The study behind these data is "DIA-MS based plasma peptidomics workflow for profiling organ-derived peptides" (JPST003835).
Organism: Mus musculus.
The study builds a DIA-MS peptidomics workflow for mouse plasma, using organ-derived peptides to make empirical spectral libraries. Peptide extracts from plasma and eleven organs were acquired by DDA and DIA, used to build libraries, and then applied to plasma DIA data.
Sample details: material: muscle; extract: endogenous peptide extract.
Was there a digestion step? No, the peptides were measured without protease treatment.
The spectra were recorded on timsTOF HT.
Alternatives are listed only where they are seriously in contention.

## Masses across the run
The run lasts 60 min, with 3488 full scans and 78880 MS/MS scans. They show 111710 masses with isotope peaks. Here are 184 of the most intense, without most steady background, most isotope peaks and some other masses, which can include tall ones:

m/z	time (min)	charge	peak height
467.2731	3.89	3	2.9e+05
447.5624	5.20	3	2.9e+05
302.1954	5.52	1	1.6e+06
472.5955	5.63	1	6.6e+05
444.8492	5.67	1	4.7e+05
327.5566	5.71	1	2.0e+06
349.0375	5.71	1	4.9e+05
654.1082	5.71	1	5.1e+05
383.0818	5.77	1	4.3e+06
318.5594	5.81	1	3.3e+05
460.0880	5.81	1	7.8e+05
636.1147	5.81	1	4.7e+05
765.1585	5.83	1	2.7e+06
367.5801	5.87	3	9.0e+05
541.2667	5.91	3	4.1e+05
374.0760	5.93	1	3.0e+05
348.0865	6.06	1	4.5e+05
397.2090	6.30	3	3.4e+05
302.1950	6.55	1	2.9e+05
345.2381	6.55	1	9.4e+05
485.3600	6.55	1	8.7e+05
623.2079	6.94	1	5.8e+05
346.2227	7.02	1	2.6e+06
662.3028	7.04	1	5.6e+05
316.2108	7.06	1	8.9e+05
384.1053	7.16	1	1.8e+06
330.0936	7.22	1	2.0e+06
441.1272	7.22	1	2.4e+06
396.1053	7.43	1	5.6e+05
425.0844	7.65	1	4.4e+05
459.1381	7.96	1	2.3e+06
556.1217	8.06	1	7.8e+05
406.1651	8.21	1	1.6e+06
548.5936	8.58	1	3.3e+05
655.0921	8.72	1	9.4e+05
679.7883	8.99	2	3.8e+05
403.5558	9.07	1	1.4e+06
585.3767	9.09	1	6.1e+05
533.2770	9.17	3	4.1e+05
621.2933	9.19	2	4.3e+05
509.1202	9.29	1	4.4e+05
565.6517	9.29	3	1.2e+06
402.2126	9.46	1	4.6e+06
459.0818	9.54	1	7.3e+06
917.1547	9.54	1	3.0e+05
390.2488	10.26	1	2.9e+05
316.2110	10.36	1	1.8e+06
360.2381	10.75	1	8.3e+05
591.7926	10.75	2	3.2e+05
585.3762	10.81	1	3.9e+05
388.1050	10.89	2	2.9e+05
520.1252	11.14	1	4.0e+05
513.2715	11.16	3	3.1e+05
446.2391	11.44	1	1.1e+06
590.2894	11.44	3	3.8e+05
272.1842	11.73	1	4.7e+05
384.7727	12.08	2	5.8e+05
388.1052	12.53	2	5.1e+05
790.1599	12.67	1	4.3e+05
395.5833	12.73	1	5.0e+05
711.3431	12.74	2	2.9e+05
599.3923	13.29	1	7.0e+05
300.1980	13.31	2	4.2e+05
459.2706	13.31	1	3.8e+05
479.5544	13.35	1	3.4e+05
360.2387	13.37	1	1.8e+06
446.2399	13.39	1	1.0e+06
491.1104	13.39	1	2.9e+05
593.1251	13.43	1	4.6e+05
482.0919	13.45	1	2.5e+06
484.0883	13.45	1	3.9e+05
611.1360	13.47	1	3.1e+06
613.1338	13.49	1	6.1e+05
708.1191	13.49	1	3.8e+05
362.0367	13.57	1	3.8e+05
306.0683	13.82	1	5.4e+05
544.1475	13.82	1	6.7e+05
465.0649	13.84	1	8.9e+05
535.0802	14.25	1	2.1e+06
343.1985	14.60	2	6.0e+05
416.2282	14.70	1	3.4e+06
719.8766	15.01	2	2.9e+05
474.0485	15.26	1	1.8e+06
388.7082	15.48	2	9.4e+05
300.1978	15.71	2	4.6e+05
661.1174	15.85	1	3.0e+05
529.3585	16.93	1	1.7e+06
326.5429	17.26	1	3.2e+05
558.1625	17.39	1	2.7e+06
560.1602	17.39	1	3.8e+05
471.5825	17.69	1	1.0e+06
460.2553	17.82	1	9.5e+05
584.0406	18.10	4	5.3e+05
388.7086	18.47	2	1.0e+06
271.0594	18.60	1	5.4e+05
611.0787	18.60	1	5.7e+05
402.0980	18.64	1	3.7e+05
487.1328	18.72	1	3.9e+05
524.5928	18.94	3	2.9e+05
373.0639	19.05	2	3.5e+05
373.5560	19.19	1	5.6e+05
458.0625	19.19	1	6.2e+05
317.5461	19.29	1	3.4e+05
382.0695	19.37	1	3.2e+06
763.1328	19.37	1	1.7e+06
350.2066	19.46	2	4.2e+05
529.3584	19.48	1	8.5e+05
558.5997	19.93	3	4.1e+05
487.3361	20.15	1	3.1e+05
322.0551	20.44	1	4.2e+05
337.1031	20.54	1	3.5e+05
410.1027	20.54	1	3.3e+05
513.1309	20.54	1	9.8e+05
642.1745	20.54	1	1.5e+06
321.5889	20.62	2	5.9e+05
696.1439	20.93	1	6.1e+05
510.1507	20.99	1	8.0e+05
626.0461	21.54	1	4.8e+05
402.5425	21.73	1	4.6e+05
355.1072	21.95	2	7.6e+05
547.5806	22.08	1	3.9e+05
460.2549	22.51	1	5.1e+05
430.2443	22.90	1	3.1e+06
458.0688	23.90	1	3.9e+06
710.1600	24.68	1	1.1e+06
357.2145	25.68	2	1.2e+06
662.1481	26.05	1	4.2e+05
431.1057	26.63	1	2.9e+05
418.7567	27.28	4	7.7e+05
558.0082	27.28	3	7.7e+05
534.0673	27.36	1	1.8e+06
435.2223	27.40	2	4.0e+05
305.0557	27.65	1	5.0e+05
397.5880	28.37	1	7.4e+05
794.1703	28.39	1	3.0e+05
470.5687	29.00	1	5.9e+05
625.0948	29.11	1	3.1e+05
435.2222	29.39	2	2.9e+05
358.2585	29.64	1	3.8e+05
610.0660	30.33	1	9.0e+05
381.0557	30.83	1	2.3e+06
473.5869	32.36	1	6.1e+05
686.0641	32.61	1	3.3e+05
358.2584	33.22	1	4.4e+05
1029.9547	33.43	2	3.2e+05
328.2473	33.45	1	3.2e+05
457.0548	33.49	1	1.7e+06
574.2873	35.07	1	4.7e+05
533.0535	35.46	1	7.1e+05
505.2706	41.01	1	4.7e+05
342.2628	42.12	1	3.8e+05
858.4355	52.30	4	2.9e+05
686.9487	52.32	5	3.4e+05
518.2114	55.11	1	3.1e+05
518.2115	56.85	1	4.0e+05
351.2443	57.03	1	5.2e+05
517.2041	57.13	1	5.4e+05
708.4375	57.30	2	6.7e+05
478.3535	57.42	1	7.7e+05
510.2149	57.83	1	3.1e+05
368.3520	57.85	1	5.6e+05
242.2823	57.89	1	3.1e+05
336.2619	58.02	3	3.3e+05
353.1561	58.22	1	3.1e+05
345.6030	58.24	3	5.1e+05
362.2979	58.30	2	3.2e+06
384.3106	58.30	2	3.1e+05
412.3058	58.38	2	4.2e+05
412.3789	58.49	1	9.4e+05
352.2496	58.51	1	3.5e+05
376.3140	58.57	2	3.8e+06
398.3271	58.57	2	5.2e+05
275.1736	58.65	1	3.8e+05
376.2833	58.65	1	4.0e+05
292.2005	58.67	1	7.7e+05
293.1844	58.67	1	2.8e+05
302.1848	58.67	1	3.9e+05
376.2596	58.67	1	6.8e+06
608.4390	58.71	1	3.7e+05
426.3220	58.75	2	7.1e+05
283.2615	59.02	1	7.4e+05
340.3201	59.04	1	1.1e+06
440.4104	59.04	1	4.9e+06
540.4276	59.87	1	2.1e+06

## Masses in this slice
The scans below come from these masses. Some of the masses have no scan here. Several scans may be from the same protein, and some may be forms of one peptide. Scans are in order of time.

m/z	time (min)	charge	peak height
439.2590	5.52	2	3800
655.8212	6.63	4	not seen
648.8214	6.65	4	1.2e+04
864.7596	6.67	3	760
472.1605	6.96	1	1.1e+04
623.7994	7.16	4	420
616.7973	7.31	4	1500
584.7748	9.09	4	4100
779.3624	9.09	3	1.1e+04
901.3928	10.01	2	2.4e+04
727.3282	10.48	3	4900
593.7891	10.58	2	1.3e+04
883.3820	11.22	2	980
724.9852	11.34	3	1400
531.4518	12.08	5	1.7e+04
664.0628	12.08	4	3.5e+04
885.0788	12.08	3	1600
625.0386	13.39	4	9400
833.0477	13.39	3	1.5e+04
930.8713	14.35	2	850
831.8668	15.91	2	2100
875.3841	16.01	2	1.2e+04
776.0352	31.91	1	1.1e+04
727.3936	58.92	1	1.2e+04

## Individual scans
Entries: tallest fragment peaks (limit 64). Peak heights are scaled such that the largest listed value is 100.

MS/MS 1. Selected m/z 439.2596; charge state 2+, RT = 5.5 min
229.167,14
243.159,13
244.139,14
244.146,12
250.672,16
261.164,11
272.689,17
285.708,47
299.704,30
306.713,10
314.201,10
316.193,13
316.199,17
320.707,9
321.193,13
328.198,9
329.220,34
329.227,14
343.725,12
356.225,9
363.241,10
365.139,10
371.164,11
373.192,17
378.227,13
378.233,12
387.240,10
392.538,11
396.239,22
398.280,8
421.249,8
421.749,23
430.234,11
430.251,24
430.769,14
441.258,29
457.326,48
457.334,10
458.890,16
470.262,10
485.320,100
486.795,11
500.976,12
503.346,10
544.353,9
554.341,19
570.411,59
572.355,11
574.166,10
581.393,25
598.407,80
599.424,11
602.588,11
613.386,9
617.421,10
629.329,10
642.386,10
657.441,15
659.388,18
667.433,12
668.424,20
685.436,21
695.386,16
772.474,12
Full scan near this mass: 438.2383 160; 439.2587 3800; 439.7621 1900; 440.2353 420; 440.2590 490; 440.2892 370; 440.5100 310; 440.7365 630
Annotated peaks:
mz,ion
243.16,b4²⁺
244.14,b2
299.70,b5²⁺
329.22,internal SKI
378.23,b7-NH3²⁺
430.25,precursor-H2O²⁺
457.33,a4
485.32,b4
570.41,a5
598.41,b5
657.44,a6
667.43,b6-H2O
685.44,b6
772.47,b7
Candidate: RSKIISSS, probability 30%; alternatively something unlisted, probability 70%
Protein: Seminal vesicle secretory protein 4 (Svs4, P18419), if the peptide is right

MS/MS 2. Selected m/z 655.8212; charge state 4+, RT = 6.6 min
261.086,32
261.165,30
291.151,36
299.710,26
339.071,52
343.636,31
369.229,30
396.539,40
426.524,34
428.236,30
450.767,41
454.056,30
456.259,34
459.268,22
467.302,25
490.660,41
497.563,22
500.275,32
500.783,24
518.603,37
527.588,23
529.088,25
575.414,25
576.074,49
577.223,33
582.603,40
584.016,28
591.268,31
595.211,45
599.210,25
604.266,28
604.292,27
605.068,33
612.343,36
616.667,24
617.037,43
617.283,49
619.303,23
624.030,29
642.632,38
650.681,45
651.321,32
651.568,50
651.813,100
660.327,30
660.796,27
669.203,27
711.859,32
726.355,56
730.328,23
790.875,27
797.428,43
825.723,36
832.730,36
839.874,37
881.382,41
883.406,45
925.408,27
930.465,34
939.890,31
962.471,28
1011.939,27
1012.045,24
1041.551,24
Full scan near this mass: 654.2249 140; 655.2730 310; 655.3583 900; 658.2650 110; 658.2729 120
Annotated peaks:
mz,ion
299.71,b5²⁺
428.24,y7²⁺
467.30,b4-H2O
651.32,y11²⁺
651.57,precursor-NH3⁴⁺
651.81,b13-NH3²⁺
660.33,b13²⁺
881.38,y16²⁺
883.41,b17²⁺
1011.94,y19²⁺
1041.55,y9
Candidate: RSKIISSSSDGSNMEGESSYSKRK, probability 60%; alternatively something unlisted, probability 40%
Protein: Seminal vesicle secretory protein 4 (Svs4, P18419), if the peptide is right

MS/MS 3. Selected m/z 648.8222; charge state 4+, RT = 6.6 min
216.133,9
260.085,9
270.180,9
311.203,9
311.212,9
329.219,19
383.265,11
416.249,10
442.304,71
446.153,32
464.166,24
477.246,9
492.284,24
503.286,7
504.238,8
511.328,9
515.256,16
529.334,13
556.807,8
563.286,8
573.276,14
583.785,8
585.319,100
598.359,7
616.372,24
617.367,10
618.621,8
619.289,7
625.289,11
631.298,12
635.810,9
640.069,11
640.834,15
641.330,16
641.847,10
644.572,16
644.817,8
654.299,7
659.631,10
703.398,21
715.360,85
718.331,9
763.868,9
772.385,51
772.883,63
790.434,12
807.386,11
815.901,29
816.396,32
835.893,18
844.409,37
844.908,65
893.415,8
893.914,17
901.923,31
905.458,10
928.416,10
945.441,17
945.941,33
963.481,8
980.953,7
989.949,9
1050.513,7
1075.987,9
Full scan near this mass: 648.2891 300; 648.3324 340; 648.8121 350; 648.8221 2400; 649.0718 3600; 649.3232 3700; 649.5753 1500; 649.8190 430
Annotated peaks:
mz,ion
216.13,b2
311.21,b3-H2O
329.22,b3
442.30,b4
477.25,y12³⁺
492.28,y8²⁺
511.33,b5-H2O
515.26,y13³⁺
529.33,b5
556.81,y9²⁺
573.28,b12-H2O²⁺
585.32,y10²⁺
598.36,b6-H2O
616.37,b6
640.83,y11-H2O²⁺
641.33,y11-NH3²⁺
644.57,precursor-NH3⁴⁺
644.82,precursor-NH3⁴⁺ iso1
659.63,y18³⁺
703.40,b7
715.36,y12²⁺
763.87,y13-NH3²⁺
772.39,y13²⁺
772.88,y13²⁺ iso1
790.43,b8
807.39,y14-NH3²⁺
815.90,y14²⁺
816.40,y14²⁺ iso1
835.89,y15-NH3²⁺
844.41,y15²⁺
844.91,y15²⁺ iso1
893.42,y16-NH3²⁺
893.91,y16-NH3²⁺ iso1
901.92,y16²⁺
905.46,b9
945.44,y17²⁺
945.94,y17²⁺ iso1
1075.99,y20²⁺
Candidate: SKIISSSSDGSNMEGESSYSKRKK, probability 99%
Protein: Seminal vesicle secretory protein 4 (Svs4, P18419)

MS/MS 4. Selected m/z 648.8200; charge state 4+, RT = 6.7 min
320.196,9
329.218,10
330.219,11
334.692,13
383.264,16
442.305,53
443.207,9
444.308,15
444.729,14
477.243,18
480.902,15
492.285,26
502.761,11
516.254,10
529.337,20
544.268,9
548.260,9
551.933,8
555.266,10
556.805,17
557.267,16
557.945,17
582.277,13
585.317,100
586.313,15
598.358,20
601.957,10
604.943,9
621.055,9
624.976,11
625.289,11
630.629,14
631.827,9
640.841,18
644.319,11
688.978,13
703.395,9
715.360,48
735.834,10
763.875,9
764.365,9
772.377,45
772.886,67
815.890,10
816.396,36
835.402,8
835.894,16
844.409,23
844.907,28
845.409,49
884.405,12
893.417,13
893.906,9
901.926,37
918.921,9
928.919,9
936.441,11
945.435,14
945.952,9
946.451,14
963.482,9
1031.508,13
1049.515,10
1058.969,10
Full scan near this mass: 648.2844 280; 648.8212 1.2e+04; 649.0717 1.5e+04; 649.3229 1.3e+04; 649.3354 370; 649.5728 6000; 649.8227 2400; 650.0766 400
The same precursor as scan 3 and at about the same time. Recurring here: scan 3's y10²⁺, y12²⁺, y12³⁺, y13²⁺, y14²⁺, y15²⁺, y16²⁺ and y17²⁺.
Annotated peaks:
mz,ion
329.22,b3
442.31,b4
477.24,y12³⁺
492.29,y8²⁺
516.25,b11-H2O²⁺
529.34,b5
544.27,y14³⁺
556.81,y9²⁺
582.28,b12²⁺
585.32,y10²⁺
598.36,b6-H2O
630.63,y17³⁺
640.84,y11-H2O²⁺
644.32,precursor-H2O⁴⁺
703.40,b7
715.36,y12²⁺
763.88,y13-NH3²⁺
772.38,y13²⁺
772.89,y13²⁺ iso1
815.89,y14²⁺
835.40,y15-H2O²⁺
835.89,y15-NH3²⁺
844.41,y15²⁺
844.91,y15²⁺ iso1
845.41,y15²⁺ iso2
893.42,y16-NH3²⁺
901.93,y16²⁺
936.44,y17-H2O²⁺
945.44,y17²⁺
1031.51,b11-H2O
1049.52,b11
Candidate: SKIISSSSDGSNMEGESSYSKRKK, probability 99%
Protein: Seminal vesicle secretory protein 4 (Svs4, P18419)

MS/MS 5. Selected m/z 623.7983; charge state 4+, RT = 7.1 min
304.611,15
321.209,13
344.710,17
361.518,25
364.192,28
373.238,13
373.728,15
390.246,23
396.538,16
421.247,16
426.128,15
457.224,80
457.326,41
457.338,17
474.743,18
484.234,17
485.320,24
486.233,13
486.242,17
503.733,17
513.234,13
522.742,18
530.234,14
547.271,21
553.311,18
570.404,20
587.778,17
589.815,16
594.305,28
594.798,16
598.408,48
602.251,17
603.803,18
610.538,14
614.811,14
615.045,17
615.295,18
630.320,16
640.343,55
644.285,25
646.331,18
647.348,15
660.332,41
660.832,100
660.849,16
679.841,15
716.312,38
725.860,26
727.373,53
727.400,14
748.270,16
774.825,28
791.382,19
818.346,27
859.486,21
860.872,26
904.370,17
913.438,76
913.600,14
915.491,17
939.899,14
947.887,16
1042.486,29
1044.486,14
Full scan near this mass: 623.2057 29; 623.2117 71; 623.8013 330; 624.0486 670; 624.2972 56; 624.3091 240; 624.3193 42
Annotated peaks:
mz,ion
364.19,y6²⁺
390.25,y3
421.25,b8-H2O²⁺
457.22,y8²⁺
457.33,a4
484.23,b14³⁺
485.32,b4
513.23,y9-NH3²⁺
553.31,y4
594.31,b12-H2O²⁺
594.80,b12-NH3²⁺
598.41,b5
640.34,y5
644.29,y11²⁺
660.33,b13²⁺
716.31,y13²⁺
725.86,b14²⁺
727.37,y6
859.49,b8
860.87,y16²⁺
904.37,y17²⁺
913.44,y8
947.89,y18²⁺
1042.49,y9
Candidate: RSKIISSSSDGSNMEGESSYSKR, probability 99%
Protein: Seminal vesicle secretory protein 4 (Svs4, P18419)

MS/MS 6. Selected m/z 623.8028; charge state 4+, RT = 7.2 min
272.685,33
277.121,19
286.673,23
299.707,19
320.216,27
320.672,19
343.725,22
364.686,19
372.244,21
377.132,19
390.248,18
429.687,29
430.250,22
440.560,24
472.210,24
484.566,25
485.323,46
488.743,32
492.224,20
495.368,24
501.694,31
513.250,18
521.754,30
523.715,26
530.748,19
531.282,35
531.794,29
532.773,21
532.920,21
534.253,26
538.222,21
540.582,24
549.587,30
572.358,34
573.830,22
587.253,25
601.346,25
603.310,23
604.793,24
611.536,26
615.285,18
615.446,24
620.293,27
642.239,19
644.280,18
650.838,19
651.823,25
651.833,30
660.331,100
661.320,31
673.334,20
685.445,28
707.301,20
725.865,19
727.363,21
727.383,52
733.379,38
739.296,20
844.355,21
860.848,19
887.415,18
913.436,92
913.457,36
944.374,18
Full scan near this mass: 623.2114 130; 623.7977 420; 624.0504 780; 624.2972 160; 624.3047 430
Same precursor as scan 5 and at about the same time. Shared peaks include that scan's b4, b13²⁺, b14²⁺, y3, y6, y8 and y11²⁺.
Annotated peaks:
mz,ion
299.71,b5²⁺
320.67,y5²⁺
377.13,internal SSSD
390.25,y3
430.25,b8²⁺
440.56,b13³⁺
485.32,b4
531.28,b10²⁺
587.25,y10²⁺
603.31,b12²⁺
644.28,y11²⁺
651.82,b13-NH3²⁺
660.33,b13²⁺
685.45,b6
707.30,y13-H2O²⁺
725.87,b14²⁺
727.38,y6
860.85,y16²⁺
913.44,y8
Candidate: RSKIISSSSDGSNMEGESSYSKR, probability 99%
Protein: Seminal vesicle secretory protein 4 (Svs4, P18419)

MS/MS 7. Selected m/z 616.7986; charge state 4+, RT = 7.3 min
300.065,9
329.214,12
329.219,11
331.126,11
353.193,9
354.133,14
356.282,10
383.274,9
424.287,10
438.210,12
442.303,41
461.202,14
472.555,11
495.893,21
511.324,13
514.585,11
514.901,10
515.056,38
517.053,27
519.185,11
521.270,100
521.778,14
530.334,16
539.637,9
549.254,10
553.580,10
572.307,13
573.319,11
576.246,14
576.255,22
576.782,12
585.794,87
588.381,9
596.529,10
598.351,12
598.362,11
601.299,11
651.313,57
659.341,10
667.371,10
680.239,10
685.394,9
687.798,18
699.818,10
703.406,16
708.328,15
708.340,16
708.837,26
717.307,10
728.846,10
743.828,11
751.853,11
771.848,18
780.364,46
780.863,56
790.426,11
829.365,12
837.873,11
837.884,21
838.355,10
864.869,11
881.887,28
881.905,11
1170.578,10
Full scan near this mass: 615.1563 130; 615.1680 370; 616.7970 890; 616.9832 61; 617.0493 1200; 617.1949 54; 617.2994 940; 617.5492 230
Relative to scan 4, this peptide measures about 128.09 Da lighter. Recurring here: that scan's b3, b4 and b7. Moved by the same mass, divided by the ion's charge: that scan's y10²⁺ to 521.27 (y9²⁺ here), y12²⁺ to 651.31 (y11²⁺ here), y13²⁺ to 708.33 (y12²⁺ here), y14²⁺ to 751.85 (y13²⁺ here), y15²⁺ to 780.36 (y14²⁺ here).
Annotated peaks:
mz,ion
329.22,b3
424.29,b4-H2O
442.30,b4
472.56,y12³⁺
511.32,b5-H2O
521.27,y9²⁺
576.78,y10-H2O²⁺
585.79,y10²⁺
598.35,b6-H2O
651.31,y11²⁺
685.39,b7-H2O
699.82,y12-NH3²⁺
703.41,b7
708.33,y12²⁺
751.85,y13²⁺
771.85,y14-NH3²⁺
780.36,y14²⁺
780.86,y14²⁺ iso1
790.43,b8
829.37,y15-NH3²⁺
837.87,y15²⁺
1170.58,y10
Candidate: SKIISSSSDGSNMEGESSYSKRK, probability 90%
Protein: Seminal vesicle secretory protein 4 (Svs4, P18419)

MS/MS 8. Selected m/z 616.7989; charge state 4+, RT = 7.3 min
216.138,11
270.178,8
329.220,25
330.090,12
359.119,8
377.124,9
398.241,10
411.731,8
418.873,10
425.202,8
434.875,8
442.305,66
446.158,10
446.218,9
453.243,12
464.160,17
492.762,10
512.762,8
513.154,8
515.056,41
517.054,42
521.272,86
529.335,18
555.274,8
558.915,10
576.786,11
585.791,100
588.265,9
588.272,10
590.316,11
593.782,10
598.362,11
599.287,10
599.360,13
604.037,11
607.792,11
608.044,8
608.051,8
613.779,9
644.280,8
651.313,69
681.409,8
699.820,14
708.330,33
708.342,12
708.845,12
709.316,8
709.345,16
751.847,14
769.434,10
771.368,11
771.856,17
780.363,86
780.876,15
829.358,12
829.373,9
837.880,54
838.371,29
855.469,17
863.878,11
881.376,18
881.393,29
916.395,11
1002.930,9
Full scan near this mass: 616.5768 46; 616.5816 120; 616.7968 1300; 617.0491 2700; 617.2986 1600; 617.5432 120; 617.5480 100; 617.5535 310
The same precursor as scan 7 and at about the same time. Shared peaks include that scan's b4, y9²⁺, y10²⁺, y11²⁺, y12²⁺, y13²⁺, y14²⁺ and y15²⁺.
Annotated peaks:
mz,ion
216.14,b2
329.22,b3
442.31,b4
492.76,y8²⁺
512.76,y9-NH3²⁺
521.27,y9²⁺
529.34,b5
558.92,y15³⁺
576.79,y10-H2O²⁺
585.79,y10²⁺
598.36,b6-H2O
651.31,y11²⁺
681.41,y5
699.82,y12-NH3²⁺
708.33,y12²⁺
751.85,y13²⁺
771.37,y14-H2O²⁺
771.86,y14-NH3²⁺
780.36,y14²⁺
829.36,y15-NH3²⁺
837.88,y15²⁺
855.47,y7
881.39,y16²⁺
916.40,y17-NH3²⁺
1002.93,y19-H2O²⁺
Candidate: SKIISSSSDGSNMEGESSYSKRK, probability 99%
Protein: Seminal vesicle secretory protein 4 (Svs4, P18419)

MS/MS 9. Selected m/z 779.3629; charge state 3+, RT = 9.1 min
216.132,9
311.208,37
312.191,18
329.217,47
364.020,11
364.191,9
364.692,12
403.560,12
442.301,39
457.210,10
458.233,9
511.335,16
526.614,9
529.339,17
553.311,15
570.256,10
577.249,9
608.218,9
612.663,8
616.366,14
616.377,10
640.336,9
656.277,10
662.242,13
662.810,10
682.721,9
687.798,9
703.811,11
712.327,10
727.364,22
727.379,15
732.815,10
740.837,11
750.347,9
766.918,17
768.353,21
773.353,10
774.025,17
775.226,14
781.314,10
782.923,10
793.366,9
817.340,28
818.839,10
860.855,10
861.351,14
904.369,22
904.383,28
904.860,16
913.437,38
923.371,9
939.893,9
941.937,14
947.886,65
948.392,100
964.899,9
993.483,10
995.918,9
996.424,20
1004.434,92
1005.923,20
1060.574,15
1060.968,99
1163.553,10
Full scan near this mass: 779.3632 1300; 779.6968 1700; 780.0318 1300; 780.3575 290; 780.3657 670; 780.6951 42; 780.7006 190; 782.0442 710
Against scan 7, the neutral mass is about 128.10 Da lighter. The peaks in common include scan 7's b3 and b4. Moved by the same mass, divided by the ion's charge: that scan's y13²⁺ to 687.80 (y12²⁺ here).
Annotated peaks:
mz,ion
216.13,b2
311.21,b3-H2O
312.19,b3-NH3
329.22,b3
364.19,y6²⁺
442.30,b4
529.34,b5
553.31,y4
616.37,b6
640.34,y5
687.80,y12²⁺
703.81,b14-NH3²⁺
712.33,b14²⁺
727.38,y6
740.84,b15²⁺
750.35,y21³⁺
773.35,precursor-H2O³⁺
817.34,y15²⁺
860.86,y16²⁺
861.35,y16²⁺ iso1
904.37,y17²⁺
913.44,y8
947.89,y18²⁺
948.39,y18²⁺ iso1
964.90,b19-H2O²⁺
995.92,y19-NH3²⁺
996.42,y19-NH3²⁺ iso1
1004.43,y19²⁺
1060.97,y20²⁺
1163.55,b12
Candidate: SKIISSSSDGSNMEGESSYSKR, probability 99%
Protein: Seminal vesicle secretory protein 4 (Svs4, P18419)

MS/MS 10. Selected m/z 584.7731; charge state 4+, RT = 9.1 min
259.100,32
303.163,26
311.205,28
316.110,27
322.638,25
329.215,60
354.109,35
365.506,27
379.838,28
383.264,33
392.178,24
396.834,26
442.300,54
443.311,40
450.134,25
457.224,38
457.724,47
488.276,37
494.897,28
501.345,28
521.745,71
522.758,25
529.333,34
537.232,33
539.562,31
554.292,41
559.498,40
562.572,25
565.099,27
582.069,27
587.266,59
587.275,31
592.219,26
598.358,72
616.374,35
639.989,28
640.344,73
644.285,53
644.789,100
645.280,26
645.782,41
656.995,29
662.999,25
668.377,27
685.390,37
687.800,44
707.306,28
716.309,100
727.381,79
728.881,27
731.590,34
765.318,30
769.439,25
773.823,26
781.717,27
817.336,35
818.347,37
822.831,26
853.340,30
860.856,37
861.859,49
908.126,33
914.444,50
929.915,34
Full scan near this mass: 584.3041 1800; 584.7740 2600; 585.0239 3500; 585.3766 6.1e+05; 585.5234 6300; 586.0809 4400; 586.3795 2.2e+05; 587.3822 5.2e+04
The same neutral mass as scan 9, in a different charge state and at about the same time. Recurring here: scan 9's b4, b5, b6, y5, y6, y12²⁺, y15²⁺ and y16²⁺.
Annotated peaks:
mz,ion
311.21,b3-H2O
329.22,b3
442.30,b4
457.22,y8²⁺
521.75,y9²⁺
529.33,b5
587.27,y10²⁺
598.36,b6-H2O
616.37,b6
640.34,y5
644.29,y11²⁺
685.39,b7-H2O
687.80,y12²⁺
707.31,y13-H2O²⁺
716.31,y13²⁺
727.38,y6
765.32,y14-NH3²⁺
773.82,y14²⁺
817.34,y15²⁺
860.86,y16²⁺
Candidate: SKIISSSSDGSNMEGESSYSKR, probability 99%
Protein: Seminal vesicle secretory protein 4 (Svs4, P18419)

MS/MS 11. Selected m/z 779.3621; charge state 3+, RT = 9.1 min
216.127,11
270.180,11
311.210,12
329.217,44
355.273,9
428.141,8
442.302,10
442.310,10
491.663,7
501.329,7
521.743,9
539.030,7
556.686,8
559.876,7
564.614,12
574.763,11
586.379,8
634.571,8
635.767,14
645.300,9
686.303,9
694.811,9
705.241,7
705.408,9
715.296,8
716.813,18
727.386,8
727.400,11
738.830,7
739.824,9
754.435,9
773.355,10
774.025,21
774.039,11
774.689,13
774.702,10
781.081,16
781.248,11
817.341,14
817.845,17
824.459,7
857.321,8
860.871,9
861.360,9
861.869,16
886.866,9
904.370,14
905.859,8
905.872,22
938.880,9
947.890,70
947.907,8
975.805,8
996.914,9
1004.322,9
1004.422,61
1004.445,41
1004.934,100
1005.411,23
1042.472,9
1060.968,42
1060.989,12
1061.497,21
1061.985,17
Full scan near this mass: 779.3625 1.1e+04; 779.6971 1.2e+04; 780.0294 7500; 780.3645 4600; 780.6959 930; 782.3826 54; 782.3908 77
Same neutral mass as scan 10, in a different charge state and at about the same time. Recurring here: that scan's b3, b4, y9²⁺ and y15²⁺.
Annotated peaks:
mz,ion
311.21,b3-H2O
329.22,b3
442.30,b4
521.74,y9²⁺
635.77,y11-NH3²⁺
773.36,precursor-H2O³⁺
817.34,y15²⁺
817.85,y15²⁺ iso1
904.37,y17²⁺
938.88,y18-H2O²⁺
947.89,y18²⁺
1004.42,y19²⁺
1042.47,y9
1060.97,y20²⁺
Candidate: SKIISSSSDGSNMEGESSYSKR, probability 90%
Protein: Seminal vesicle secretory protein 4 (Svs4, P18419)

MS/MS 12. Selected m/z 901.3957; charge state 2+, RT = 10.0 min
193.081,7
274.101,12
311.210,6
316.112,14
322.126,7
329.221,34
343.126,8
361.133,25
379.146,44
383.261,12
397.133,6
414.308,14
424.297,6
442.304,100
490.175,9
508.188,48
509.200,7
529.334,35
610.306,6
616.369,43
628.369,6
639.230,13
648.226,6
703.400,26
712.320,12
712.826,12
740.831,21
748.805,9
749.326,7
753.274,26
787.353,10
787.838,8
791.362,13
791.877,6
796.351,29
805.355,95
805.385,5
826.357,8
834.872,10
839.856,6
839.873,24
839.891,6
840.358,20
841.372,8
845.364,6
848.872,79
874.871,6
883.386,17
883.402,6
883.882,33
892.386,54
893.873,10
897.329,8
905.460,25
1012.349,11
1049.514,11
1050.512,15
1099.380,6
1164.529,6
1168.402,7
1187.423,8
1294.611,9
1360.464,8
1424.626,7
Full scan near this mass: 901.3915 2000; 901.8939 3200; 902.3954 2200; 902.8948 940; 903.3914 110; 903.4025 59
Compared with scan 10, the neutral mass is about 534.29 Da lighter. The peaks in common include scan 10's b3, b4, b5 and b6.
Annotated peaks:
mz,ion
193.08,y2
311.21,b3-H2O
322.13,y3
329.22,b3
361.13,y4-H2O
379.15,y4
414.31,a4
424.30,b4-H2O
442.30,b4
490.18,y5-H2O
508.19,y5
529.33,b5
616.37,b6
639.23,y6
703.40,b7
712.32,b14²⁺
712.83,b14²⁺ iso1
740.83,b15²⁺
753.27,y7
796.35,b16-H2O²⁺
805.36,b16²⁺
839.87,b17-H2O²⁺
840.36,b17-NH3²⁺
848.87,b17²⁺
892.39,precursor-H2O²⁺
897.33,y9
905.46,b9
1012.35,y10
1049.51,b11
1099.38,y11
1168.40,y12-H2O
1294.61,b13
1360.46,y14
Candidate: SKIISSSSDGSNMEGESS, probability 99%
Protein: Seminal vesicle secretory protein 4 (Svs4, P18419)

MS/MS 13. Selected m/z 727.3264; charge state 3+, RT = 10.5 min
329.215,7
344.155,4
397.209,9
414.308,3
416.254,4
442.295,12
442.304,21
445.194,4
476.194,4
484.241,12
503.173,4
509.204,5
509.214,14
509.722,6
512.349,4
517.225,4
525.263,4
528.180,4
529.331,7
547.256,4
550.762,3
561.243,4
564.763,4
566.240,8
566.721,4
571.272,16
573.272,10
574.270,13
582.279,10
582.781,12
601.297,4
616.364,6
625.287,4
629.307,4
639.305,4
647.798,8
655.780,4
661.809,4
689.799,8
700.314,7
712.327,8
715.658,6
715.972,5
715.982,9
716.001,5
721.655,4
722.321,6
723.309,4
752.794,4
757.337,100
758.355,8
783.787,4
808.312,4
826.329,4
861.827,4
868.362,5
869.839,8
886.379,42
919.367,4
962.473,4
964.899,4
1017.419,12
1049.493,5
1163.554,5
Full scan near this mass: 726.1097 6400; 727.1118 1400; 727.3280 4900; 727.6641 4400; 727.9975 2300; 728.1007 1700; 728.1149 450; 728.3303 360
Against scan 10, this peptide measures about 156.11 Da lighter. Recurring here: scan 10's b3, b4, b5 and b6. Shifted by that mass, divided by the ion's charge: scan 10's y5 to 484.24 (y4 here), y6 to 571.27 (y5 here), y10²⁺ to 509.21 (y9²⁺ here), y11²⁺ to 566.24 (y10²⁺ here).
Annotated peaks:
mz,ion
329.22,b3
397.21,y3
414.31,a4
442.30,b4
484.24,y4
509.21,y9²⁺
525.26,b11²⁺
529.33,b5
566.24,y10²⁺
571.27,y5
573.27,b12-H2O²⁺
582.28,b12²⁺
582.78,b12²⁺ iso1
616.36,b6
647.80,b13²⁺
700.31,y6
712.33,b14²⁺
721.66,precursor-NH3³⁺
757.34,y7
826.33,y16²⁺
868.36,y8-H2O
869.84,y17²⁺
886.38,y8
962.47,b10
964.90,b19-H2O²⁺
1017.42,y9
1049.49,b11
1163.55,b12
Candidate: SKIISSSSDGSNMEGESSYSK, probability 99%
Protein: Seminal vesicle secretory protein 4 (Svs4, P18419)

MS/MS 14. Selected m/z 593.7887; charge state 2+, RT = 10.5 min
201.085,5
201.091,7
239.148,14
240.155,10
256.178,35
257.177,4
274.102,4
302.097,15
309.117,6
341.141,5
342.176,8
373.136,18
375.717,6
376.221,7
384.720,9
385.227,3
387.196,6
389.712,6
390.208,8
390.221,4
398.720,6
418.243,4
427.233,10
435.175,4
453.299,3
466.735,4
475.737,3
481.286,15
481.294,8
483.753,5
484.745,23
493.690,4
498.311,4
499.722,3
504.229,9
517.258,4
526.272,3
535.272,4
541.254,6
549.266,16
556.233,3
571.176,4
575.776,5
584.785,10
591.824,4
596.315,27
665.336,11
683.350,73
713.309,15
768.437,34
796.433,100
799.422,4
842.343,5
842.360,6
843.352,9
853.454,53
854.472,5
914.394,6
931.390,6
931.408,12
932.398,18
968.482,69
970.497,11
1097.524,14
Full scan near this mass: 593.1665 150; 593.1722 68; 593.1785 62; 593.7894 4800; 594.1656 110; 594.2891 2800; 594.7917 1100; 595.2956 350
Annotated peaks:
mz,ion
201.09,y2-H2O
239.15,b2-NH3
256.18,b2
302.10,internal GDE
342.18,b6²⁺
373.14,y4-H2O
389.71,b7-H2O²⁺
390.21,b7-NH3²⁺
398.72,b7²⁺
427.23,b8²⁺
475.74,b9-H2O²⁺
481.29,b4
484.75,b9²⁺
504.23,y5
549.27,b10²⁺
584.79,precursor-H2O²⁺
596.32,b5
665.34,b6-H2O
683.35,b6
768.44,a7
796.43,b7
853.45,b8
931.41,y9
968.48,b9
1097.52,b10
Candidate: VRPQDSIGDEA, probability 99%
Protein: Seminal vesicle secretory protein 4 (Svs4, P18419)

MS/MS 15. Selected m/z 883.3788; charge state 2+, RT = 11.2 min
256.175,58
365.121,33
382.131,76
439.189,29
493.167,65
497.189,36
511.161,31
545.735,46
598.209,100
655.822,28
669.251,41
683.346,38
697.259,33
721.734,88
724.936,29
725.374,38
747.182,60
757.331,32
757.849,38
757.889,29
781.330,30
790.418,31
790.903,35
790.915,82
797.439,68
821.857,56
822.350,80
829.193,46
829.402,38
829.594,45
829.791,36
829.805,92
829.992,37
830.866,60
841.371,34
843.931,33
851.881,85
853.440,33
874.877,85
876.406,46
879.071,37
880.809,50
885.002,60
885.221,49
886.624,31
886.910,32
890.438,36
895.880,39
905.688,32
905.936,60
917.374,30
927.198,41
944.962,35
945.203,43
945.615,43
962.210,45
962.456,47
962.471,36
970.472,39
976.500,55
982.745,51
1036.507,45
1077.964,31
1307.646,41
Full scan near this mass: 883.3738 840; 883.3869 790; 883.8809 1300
Relative to scan 14, this peptide measures about 579.18 Da heavier. Shared peaks include that scan's b2, b6 and b8.
Annotated peaks:
mz,ion
256.18,b2
382.13,y3
493.17,y4-H2O
511.16,y4
598.21,y5
669.25,y6
683.35,b6
757.33,b14²⁺
821.86,b15-H2O²⁺
822.35,b15-NH3²⁺
830.87,b15²⁺
853.44,b8
874.88,precursor-NH3²⁺
Candidate: VRPQDSIGDEASEEM(ox)S, probability 99%
Protein: Seminal vesicle secretory protein 4 (Svs4, P18419)

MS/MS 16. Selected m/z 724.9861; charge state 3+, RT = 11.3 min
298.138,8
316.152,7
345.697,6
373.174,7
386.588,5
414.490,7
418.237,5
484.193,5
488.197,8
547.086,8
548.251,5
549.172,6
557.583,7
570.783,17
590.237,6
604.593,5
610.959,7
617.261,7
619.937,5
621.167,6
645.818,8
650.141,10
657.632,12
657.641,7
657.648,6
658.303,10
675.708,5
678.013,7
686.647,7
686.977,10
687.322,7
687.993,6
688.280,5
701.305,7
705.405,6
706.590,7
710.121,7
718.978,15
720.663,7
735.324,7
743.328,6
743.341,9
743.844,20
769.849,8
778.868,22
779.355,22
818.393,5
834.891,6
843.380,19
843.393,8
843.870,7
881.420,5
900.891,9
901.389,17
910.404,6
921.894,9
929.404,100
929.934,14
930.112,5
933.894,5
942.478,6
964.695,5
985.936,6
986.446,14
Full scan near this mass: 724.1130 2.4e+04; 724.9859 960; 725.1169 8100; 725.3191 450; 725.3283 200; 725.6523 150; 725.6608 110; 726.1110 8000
Annotated peaks:
mz,ion
298.14,b3-H2O
316.15,b3
373.17,b4
488.20,b5
570.78,y10²⁺
619.94,y17³⁺
657.63,y18³⁺
686.65,y19³⁺
686.98,y19³⁺ iso1
688.28,b7
718.98,precursor-H2O³⁺
743.34,y13²⁺
769.85,y14-H2O²⁺
778.87,y14²⁺
843.38,y15²⁺
900.89,y16²⁺
901.39,y16²⁺ iso1
929.40,y17²⁺
985.94,y18²⁺
Candidate: DSIGDEASEEMSSSSSSRRR, probability 90%
Protein: Seminal vesicle secretory protein 4 (Svs4, P18419)

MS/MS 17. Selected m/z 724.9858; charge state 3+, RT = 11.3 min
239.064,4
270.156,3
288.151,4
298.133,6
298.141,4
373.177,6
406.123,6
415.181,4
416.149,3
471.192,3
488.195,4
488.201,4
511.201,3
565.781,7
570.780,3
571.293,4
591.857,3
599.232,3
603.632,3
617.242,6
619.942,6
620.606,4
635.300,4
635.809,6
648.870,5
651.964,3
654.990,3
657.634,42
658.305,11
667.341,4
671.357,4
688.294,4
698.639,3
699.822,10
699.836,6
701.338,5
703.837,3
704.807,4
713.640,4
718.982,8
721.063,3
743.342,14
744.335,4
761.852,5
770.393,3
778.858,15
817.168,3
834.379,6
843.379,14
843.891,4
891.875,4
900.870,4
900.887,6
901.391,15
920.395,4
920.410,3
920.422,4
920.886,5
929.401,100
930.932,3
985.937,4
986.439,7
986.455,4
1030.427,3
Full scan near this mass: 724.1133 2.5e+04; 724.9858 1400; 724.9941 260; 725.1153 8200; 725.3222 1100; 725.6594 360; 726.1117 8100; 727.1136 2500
Same precursor as scan 16 and at about the same time. Shared peaks include scan 16's y13²⁺, y14²⁺, y15²⁺, y16²⁺, y17²⁺, y17³⁺, y18²⁺ and y18³⁺.
Annotated peaks:
mz,ion
288.15,a3
298.14,b3-H2O
373.18,b4
415.18,internal IGDE
488.20,b5
570.78,y10²⁺
599.23,b6-H2O
617.24,b6
619.94,y17³⁺
635.30,y11²⁺
657.63,y18³⁺
699.82,y12²⁺
718.98,precursor-H2O³⁺
743.34,y13²⁺
778.86,y14²⁺
834.38,y15-H2O²⁺
843.38,y15²⁺
891.88,y16-H2O²⁺
900.89,y16²⁺
920.40,y17-H2O²⁺
920.89,y17-NH3²⁺
929.40,y17²⁺
985.94,y18²⁺
986.44,y18²⁺ iso1
Candidate: DSIGDEASEEMSSSSSSRRR, probability 90%
Protein: Seminal vesicle secretory protein 4 (Svs4, P18419)

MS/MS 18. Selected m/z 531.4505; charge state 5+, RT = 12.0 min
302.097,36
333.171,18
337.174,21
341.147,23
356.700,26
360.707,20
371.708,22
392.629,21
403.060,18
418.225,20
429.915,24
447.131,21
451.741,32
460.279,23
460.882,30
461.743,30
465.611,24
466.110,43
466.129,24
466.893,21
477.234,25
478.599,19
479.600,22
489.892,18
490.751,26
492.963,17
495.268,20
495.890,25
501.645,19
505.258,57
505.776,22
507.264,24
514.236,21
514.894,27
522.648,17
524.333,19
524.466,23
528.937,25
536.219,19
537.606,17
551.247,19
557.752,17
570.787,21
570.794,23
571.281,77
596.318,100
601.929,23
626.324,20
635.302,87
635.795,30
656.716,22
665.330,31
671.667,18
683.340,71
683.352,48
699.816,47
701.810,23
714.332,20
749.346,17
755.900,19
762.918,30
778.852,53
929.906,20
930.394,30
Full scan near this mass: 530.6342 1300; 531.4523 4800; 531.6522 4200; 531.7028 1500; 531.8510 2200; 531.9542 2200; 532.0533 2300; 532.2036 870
Against scan 17, this peptide measures about 480.28 Da heavier. Recurring here: scan 17's y10²⁺, y11²⁺, y12²⁺ and y14²⁺.
Annotated peaks:
mz,ion
302.10,internal GDE
333.17,b6-H2O²⁺
337.17,y9³⁺
341.15,internal PQD
418.23,y7²⁺
461.74,y8²⁺
466.89,y12³⁺
495.89,y13³⁺
505.26,y9²⁺
570.79,y10²⁺
596.32,b5
635.30,y11²⁺
665.33,b6-H2O
683.35,b6
699.82,y12²⁺
778.85,y14²⁺
Candidate: VRPQDSIGDEASEEMSSSSSSRRR, probability 90%
Protein: Seminal vesicle secretory protein 4 (Svs4, P18419)

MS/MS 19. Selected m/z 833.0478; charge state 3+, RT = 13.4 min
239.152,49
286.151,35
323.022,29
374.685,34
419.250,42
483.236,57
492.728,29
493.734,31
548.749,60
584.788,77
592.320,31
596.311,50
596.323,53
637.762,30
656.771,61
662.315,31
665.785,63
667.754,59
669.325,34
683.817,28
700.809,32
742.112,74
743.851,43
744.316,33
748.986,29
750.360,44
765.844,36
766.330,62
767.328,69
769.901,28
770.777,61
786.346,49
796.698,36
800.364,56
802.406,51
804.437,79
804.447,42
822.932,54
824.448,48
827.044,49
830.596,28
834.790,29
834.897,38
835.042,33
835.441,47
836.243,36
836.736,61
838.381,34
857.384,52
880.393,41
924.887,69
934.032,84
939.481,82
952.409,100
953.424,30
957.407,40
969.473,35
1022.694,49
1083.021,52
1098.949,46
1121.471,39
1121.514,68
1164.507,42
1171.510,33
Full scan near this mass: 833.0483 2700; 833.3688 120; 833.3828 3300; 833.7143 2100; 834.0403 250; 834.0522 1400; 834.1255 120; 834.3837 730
Compared with scan 18, the neutral mass is about 156.09 Da lighter. Shared peaks include scan 18's b5. Moved by the same mass, divided by the ion's charge: scan 18's y10²⁺ to 492.73 (y9²⁺ here), y14²⁺ to 700.81 (y13²⁺ here).
Annotated peaks:
mz,ion
239.15,b2-NH3
374.69,y7-H2O²⁺
492.73,y9²⁺
584.79,b11²⁺
592.32,y5
596.31,b5
656.77,y12-NH3²⁺
662.32,y6-NH3
683.82,b13-H2O²⁺
700.81,y13²⁺
827.04,precursor-H2O³⁺
835.44,b8-H2O
857.38,b16-H2O²⁺
953.42,b18²⁺
1121.47,y21²⁺
Candidate: VRPQDSIGDEASEEMSSSSSSRR, probability 90%
Protein: Seminal vesicle secretory protein 4 (Svs4, P18419)

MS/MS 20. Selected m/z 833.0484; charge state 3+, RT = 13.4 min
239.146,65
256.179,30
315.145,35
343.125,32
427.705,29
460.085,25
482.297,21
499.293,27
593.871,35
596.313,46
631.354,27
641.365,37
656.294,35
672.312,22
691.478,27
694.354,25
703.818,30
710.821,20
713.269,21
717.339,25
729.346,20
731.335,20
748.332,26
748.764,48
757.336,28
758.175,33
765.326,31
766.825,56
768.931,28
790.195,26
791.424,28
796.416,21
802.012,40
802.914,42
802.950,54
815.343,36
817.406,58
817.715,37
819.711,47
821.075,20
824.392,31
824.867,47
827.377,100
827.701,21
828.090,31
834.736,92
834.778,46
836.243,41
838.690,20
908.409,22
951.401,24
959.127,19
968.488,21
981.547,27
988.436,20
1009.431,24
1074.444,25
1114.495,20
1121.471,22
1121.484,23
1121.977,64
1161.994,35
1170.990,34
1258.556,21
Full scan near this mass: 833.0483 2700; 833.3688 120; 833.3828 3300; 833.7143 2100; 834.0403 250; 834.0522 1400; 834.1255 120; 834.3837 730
Against scan 14, this peptide measures about 1310.56 Da heavier. Recurring here: scan 14's b2, b5, b7 and b9.
Annotated peaks:
mz,ion
239.15,b2-NH3
256.18,b2
596.31,b5
656.29,y12-H2O²⁺
748.33,b14-H2O²⁺
757.34,b14²⁺
765.33,y14²⁺
796.42,b7
827.38,precursor-NH3³⁺
951.40,y18²⁺
968.49,b9
1121.48,y21²⁺
1161.99,b22²⁺
Candidate: VRPQDSIGDEASEEMSSSSSSRR, probability 90%
Protein: Seminal vesicle secretory protein 4 (Svs4, P18419)

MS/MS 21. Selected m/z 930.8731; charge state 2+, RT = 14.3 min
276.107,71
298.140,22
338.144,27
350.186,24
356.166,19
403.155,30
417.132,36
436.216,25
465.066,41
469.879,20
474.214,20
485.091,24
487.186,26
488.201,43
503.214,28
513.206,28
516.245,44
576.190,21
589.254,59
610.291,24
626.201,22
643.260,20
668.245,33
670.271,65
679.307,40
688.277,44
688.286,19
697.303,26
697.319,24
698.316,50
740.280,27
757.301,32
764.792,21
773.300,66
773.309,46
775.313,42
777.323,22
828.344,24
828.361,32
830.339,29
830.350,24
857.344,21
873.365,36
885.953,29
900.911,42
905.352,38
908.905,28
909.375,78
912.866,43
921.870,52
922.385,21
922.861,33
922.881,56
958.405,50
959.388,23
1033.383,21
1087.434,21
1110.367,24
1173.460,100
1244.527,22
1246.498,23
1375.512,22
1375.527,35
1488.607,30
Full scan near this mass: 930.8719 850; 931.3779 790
Compared with scan 16, this peptide measures about 312.20 Da lighter. Shared peaks include that scan's b5 and b7. Shifted by that mass, divided by the ion's charge: that scan's y17²⁺ to 773.30 (y15²⁺ here).
Annotated peaks:
mz,ion
298.14,b3-H2O
436.22,y4
488.20,b5
610.29,y6
670.27,b7-H2O
679.31,y7-H2O
688.28,b7
697.32,y7
757.30,b8-H2O
764.79,y15-NH3²⁺
773.30,y15²⁺
775.31,b8
828.34,y8
873.37,y17²⁺
921.87,precursor-H2O²⁺
1033.38,b10
1173.46,y11
1244.53,y12
Candidate: DSIGDEASEEMSSSSSSR, probability 99%
Protein: Seminal vesicle secretory protein 4 (Svs4, P18419)

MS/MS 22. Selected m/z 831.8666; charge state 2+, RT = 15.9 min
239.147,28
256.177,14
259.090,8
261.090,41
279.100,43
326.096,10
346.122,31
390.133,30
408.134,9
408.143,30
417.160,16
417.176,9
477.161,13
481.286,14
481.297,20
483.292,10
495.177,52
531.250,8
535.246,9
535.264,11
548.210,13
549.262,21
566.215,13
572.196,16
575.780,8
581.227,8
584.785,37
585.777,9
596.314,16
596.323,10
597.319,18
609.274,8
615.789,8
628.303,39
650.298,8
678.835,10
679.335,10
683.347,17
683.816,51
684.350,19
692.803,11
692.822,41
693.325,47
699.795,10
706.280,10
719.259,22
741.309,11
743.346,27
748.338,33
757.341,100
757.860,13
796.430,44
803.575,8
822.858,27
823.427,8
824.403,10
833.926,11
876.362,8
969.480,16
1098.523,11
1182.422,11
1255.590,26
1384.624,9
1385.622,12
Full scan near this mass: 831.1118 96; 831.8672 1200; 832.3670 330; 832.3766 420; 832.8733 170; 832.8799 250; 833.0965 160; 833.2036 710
Relative to scan 14, the neutral mass is about 476.16 Da heavier. The peaks in common include scan 14's b2, b4, b5, b6, b7 and b10²⁺.
Annotated peaks:
mz,ion
239.15,b2-NH3
256.18,b2
259.09,internal EE
261.09,y2-H2O
279.10,y2
346.12,internal SEE
390.13,y3-H2O
408.14,y3
417.16,internal EASE
477.16,y4-H2O
481.29,b4
495.18,y4
548.21,y5-H2O
549.26,b10²⁺
566.22,y5
575.78,b11-H2O²⁺
584.79,b11²⁺
596.31,b5
628.30,b12²⁺
683.35,b6
683.82,b13-H2O²⁺
692.82,b13²⁺
693.33,b13²⁺ iso1
748.34,b14-H2O²⁺
757.34,b14²⁺
796.43,b7
822.86,precursor-H2O²⁺
1255.59,b12
1384.62,b13
1385.62,b13 iso1
Candidate: VRPQDSIGDEASEEM, probability 99%
Protein: Seminal vesicle secretory protein 4 (Svs4, P18419)

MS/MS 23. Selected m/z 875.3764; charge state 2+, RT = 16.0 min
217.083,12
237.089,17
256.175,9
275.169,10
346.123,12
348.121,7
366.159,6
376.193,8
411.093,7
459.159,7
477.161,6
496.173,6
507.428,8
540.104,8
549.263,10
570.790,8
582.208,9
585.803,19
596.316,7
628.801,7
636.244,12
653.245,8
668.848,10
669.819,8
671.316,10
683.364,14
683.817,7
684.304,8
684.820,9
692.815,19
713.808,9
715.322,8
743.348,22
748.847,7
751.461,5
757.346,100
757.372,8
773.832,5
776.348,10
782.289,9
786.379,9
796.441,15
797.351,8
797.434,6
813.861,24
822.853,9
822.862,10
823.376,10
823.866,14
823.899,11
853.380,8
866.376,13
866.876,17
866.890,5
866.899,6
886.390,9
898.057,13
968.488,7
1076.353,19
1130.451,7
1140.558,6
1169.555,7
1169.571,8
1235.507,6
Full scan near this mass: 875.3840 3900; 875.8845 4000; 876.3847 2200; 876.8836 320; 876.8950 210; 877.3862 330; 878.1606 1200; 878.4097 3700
Compared with scan 15, the neutral mass is about 16.00 Da lighter. The peaks in common include scan 15's b2 and b14²⁺. Moved by the same mass, divided by the ion's charge: that scan's b15²⁺ to 822.86, y5 to 582.21, y6 to 653.25.
Annotated peaks:
mz,ion
217.08,internal SE
237.09,y2
256.18,b2
346.12,internal SEE
348.12,y3-H2O
477.16,y4-H2O
549.26,b10²⁺
582.21,y5
596.32,b5
653.25,y6
683.82,b13-H2O²⁺
684.30,b13-NH3²⁺
692.82,b13²⁺
757.35,b14²⁺
782.29,y7
796.44,b7
813.86,b15-H2O²⁺
822.86,b15²⁺
866.38,precursor-H2O²⁺
866.88,precursor-NH3²⁺
968.49,b9
Candidate: VRPQDSIGDEASEEMS, probability 90%
Protein: Seminal vesicle secretory protein 4 (Svs4, P18419)

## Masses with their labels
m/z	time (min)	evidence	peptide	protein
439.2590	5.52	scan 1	RSKIISSS (only a guess)	Svs4, if the peptide is right
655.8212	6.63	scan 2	RSKIISSSSDGSNMEGESSYSKRK (uncertain)	Svs4, if the peptide is right
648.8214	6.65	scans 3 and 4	SKIISSSSDGSNMEGESSYSKRKK	Svs4
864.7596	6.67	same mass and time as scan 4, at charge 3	SKIISSSSDGSNMEGESSYSKRKK	Svs4
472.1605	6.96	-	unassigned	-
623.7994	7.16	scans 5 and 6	RSKIISSSSDGSNMEGESSYSKR	Svs4
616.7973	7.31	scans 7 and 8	SKIISSSSDGSNMEGESSYSKRK	Svs4
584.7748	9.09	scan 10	SKIISSSSDGSNMEGESSYSKR	Svs4
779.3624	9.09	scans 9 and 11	SKIISSSSDGSNMEGESSYSKR	Svs4
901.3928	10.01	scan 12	SKIISSSSDGSNMEGESS	Svs4
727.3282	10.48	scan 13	SKIISSSSDGSNMEGESSYSK	Svs4
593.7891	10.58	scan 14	VRPQDSIGDEA	Svs4
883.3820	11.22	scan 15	VRPQDSIGDEASEEM(ox)S	Svs4
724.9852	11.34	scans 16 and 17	DSIGDEASEEMSSSSSSRRR	Svs4
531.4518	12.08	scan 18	VRPQDSIGDEASEEMSSSSSSRRR	Svs4
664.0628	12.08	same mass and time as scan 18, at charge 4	VRPQDSIGDEASEEMSSSSSSRRR	Svs4
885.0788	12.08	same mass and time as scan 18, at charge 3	VRPQDSIGDEASEEMSSSSSSRRR	Svs4
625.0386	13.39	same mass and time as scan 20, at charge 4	VRPQDSIGDEASEEMSSSSSSRR	Svs4
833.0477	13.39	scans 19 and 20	VRPQDSIGDEASEEMSSSSSSRR	Svs4
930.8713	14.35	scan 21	DSIGDEASEEMSSSSSSR	Svs4
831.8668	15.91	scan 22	VRPQDSIGDEASEEM	Svs4
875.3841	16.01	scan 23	VRPQDSIGDEASEEMS	Svs4
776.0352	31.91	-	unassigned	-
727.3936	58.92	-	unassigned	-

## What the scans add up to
- Scans 3, 4, 5, 6, 7, 8, 9, 10, 11, 12, 13, 14, 15, 16, 17, 18, 19, 20, 21, 22 and 23: 13 peptides of Seminal vesicle secretory protein 4 (Svs4, P18419). These scans cover residues 57-104 of its 113 residues. Scans 1 and 2 may belong here too.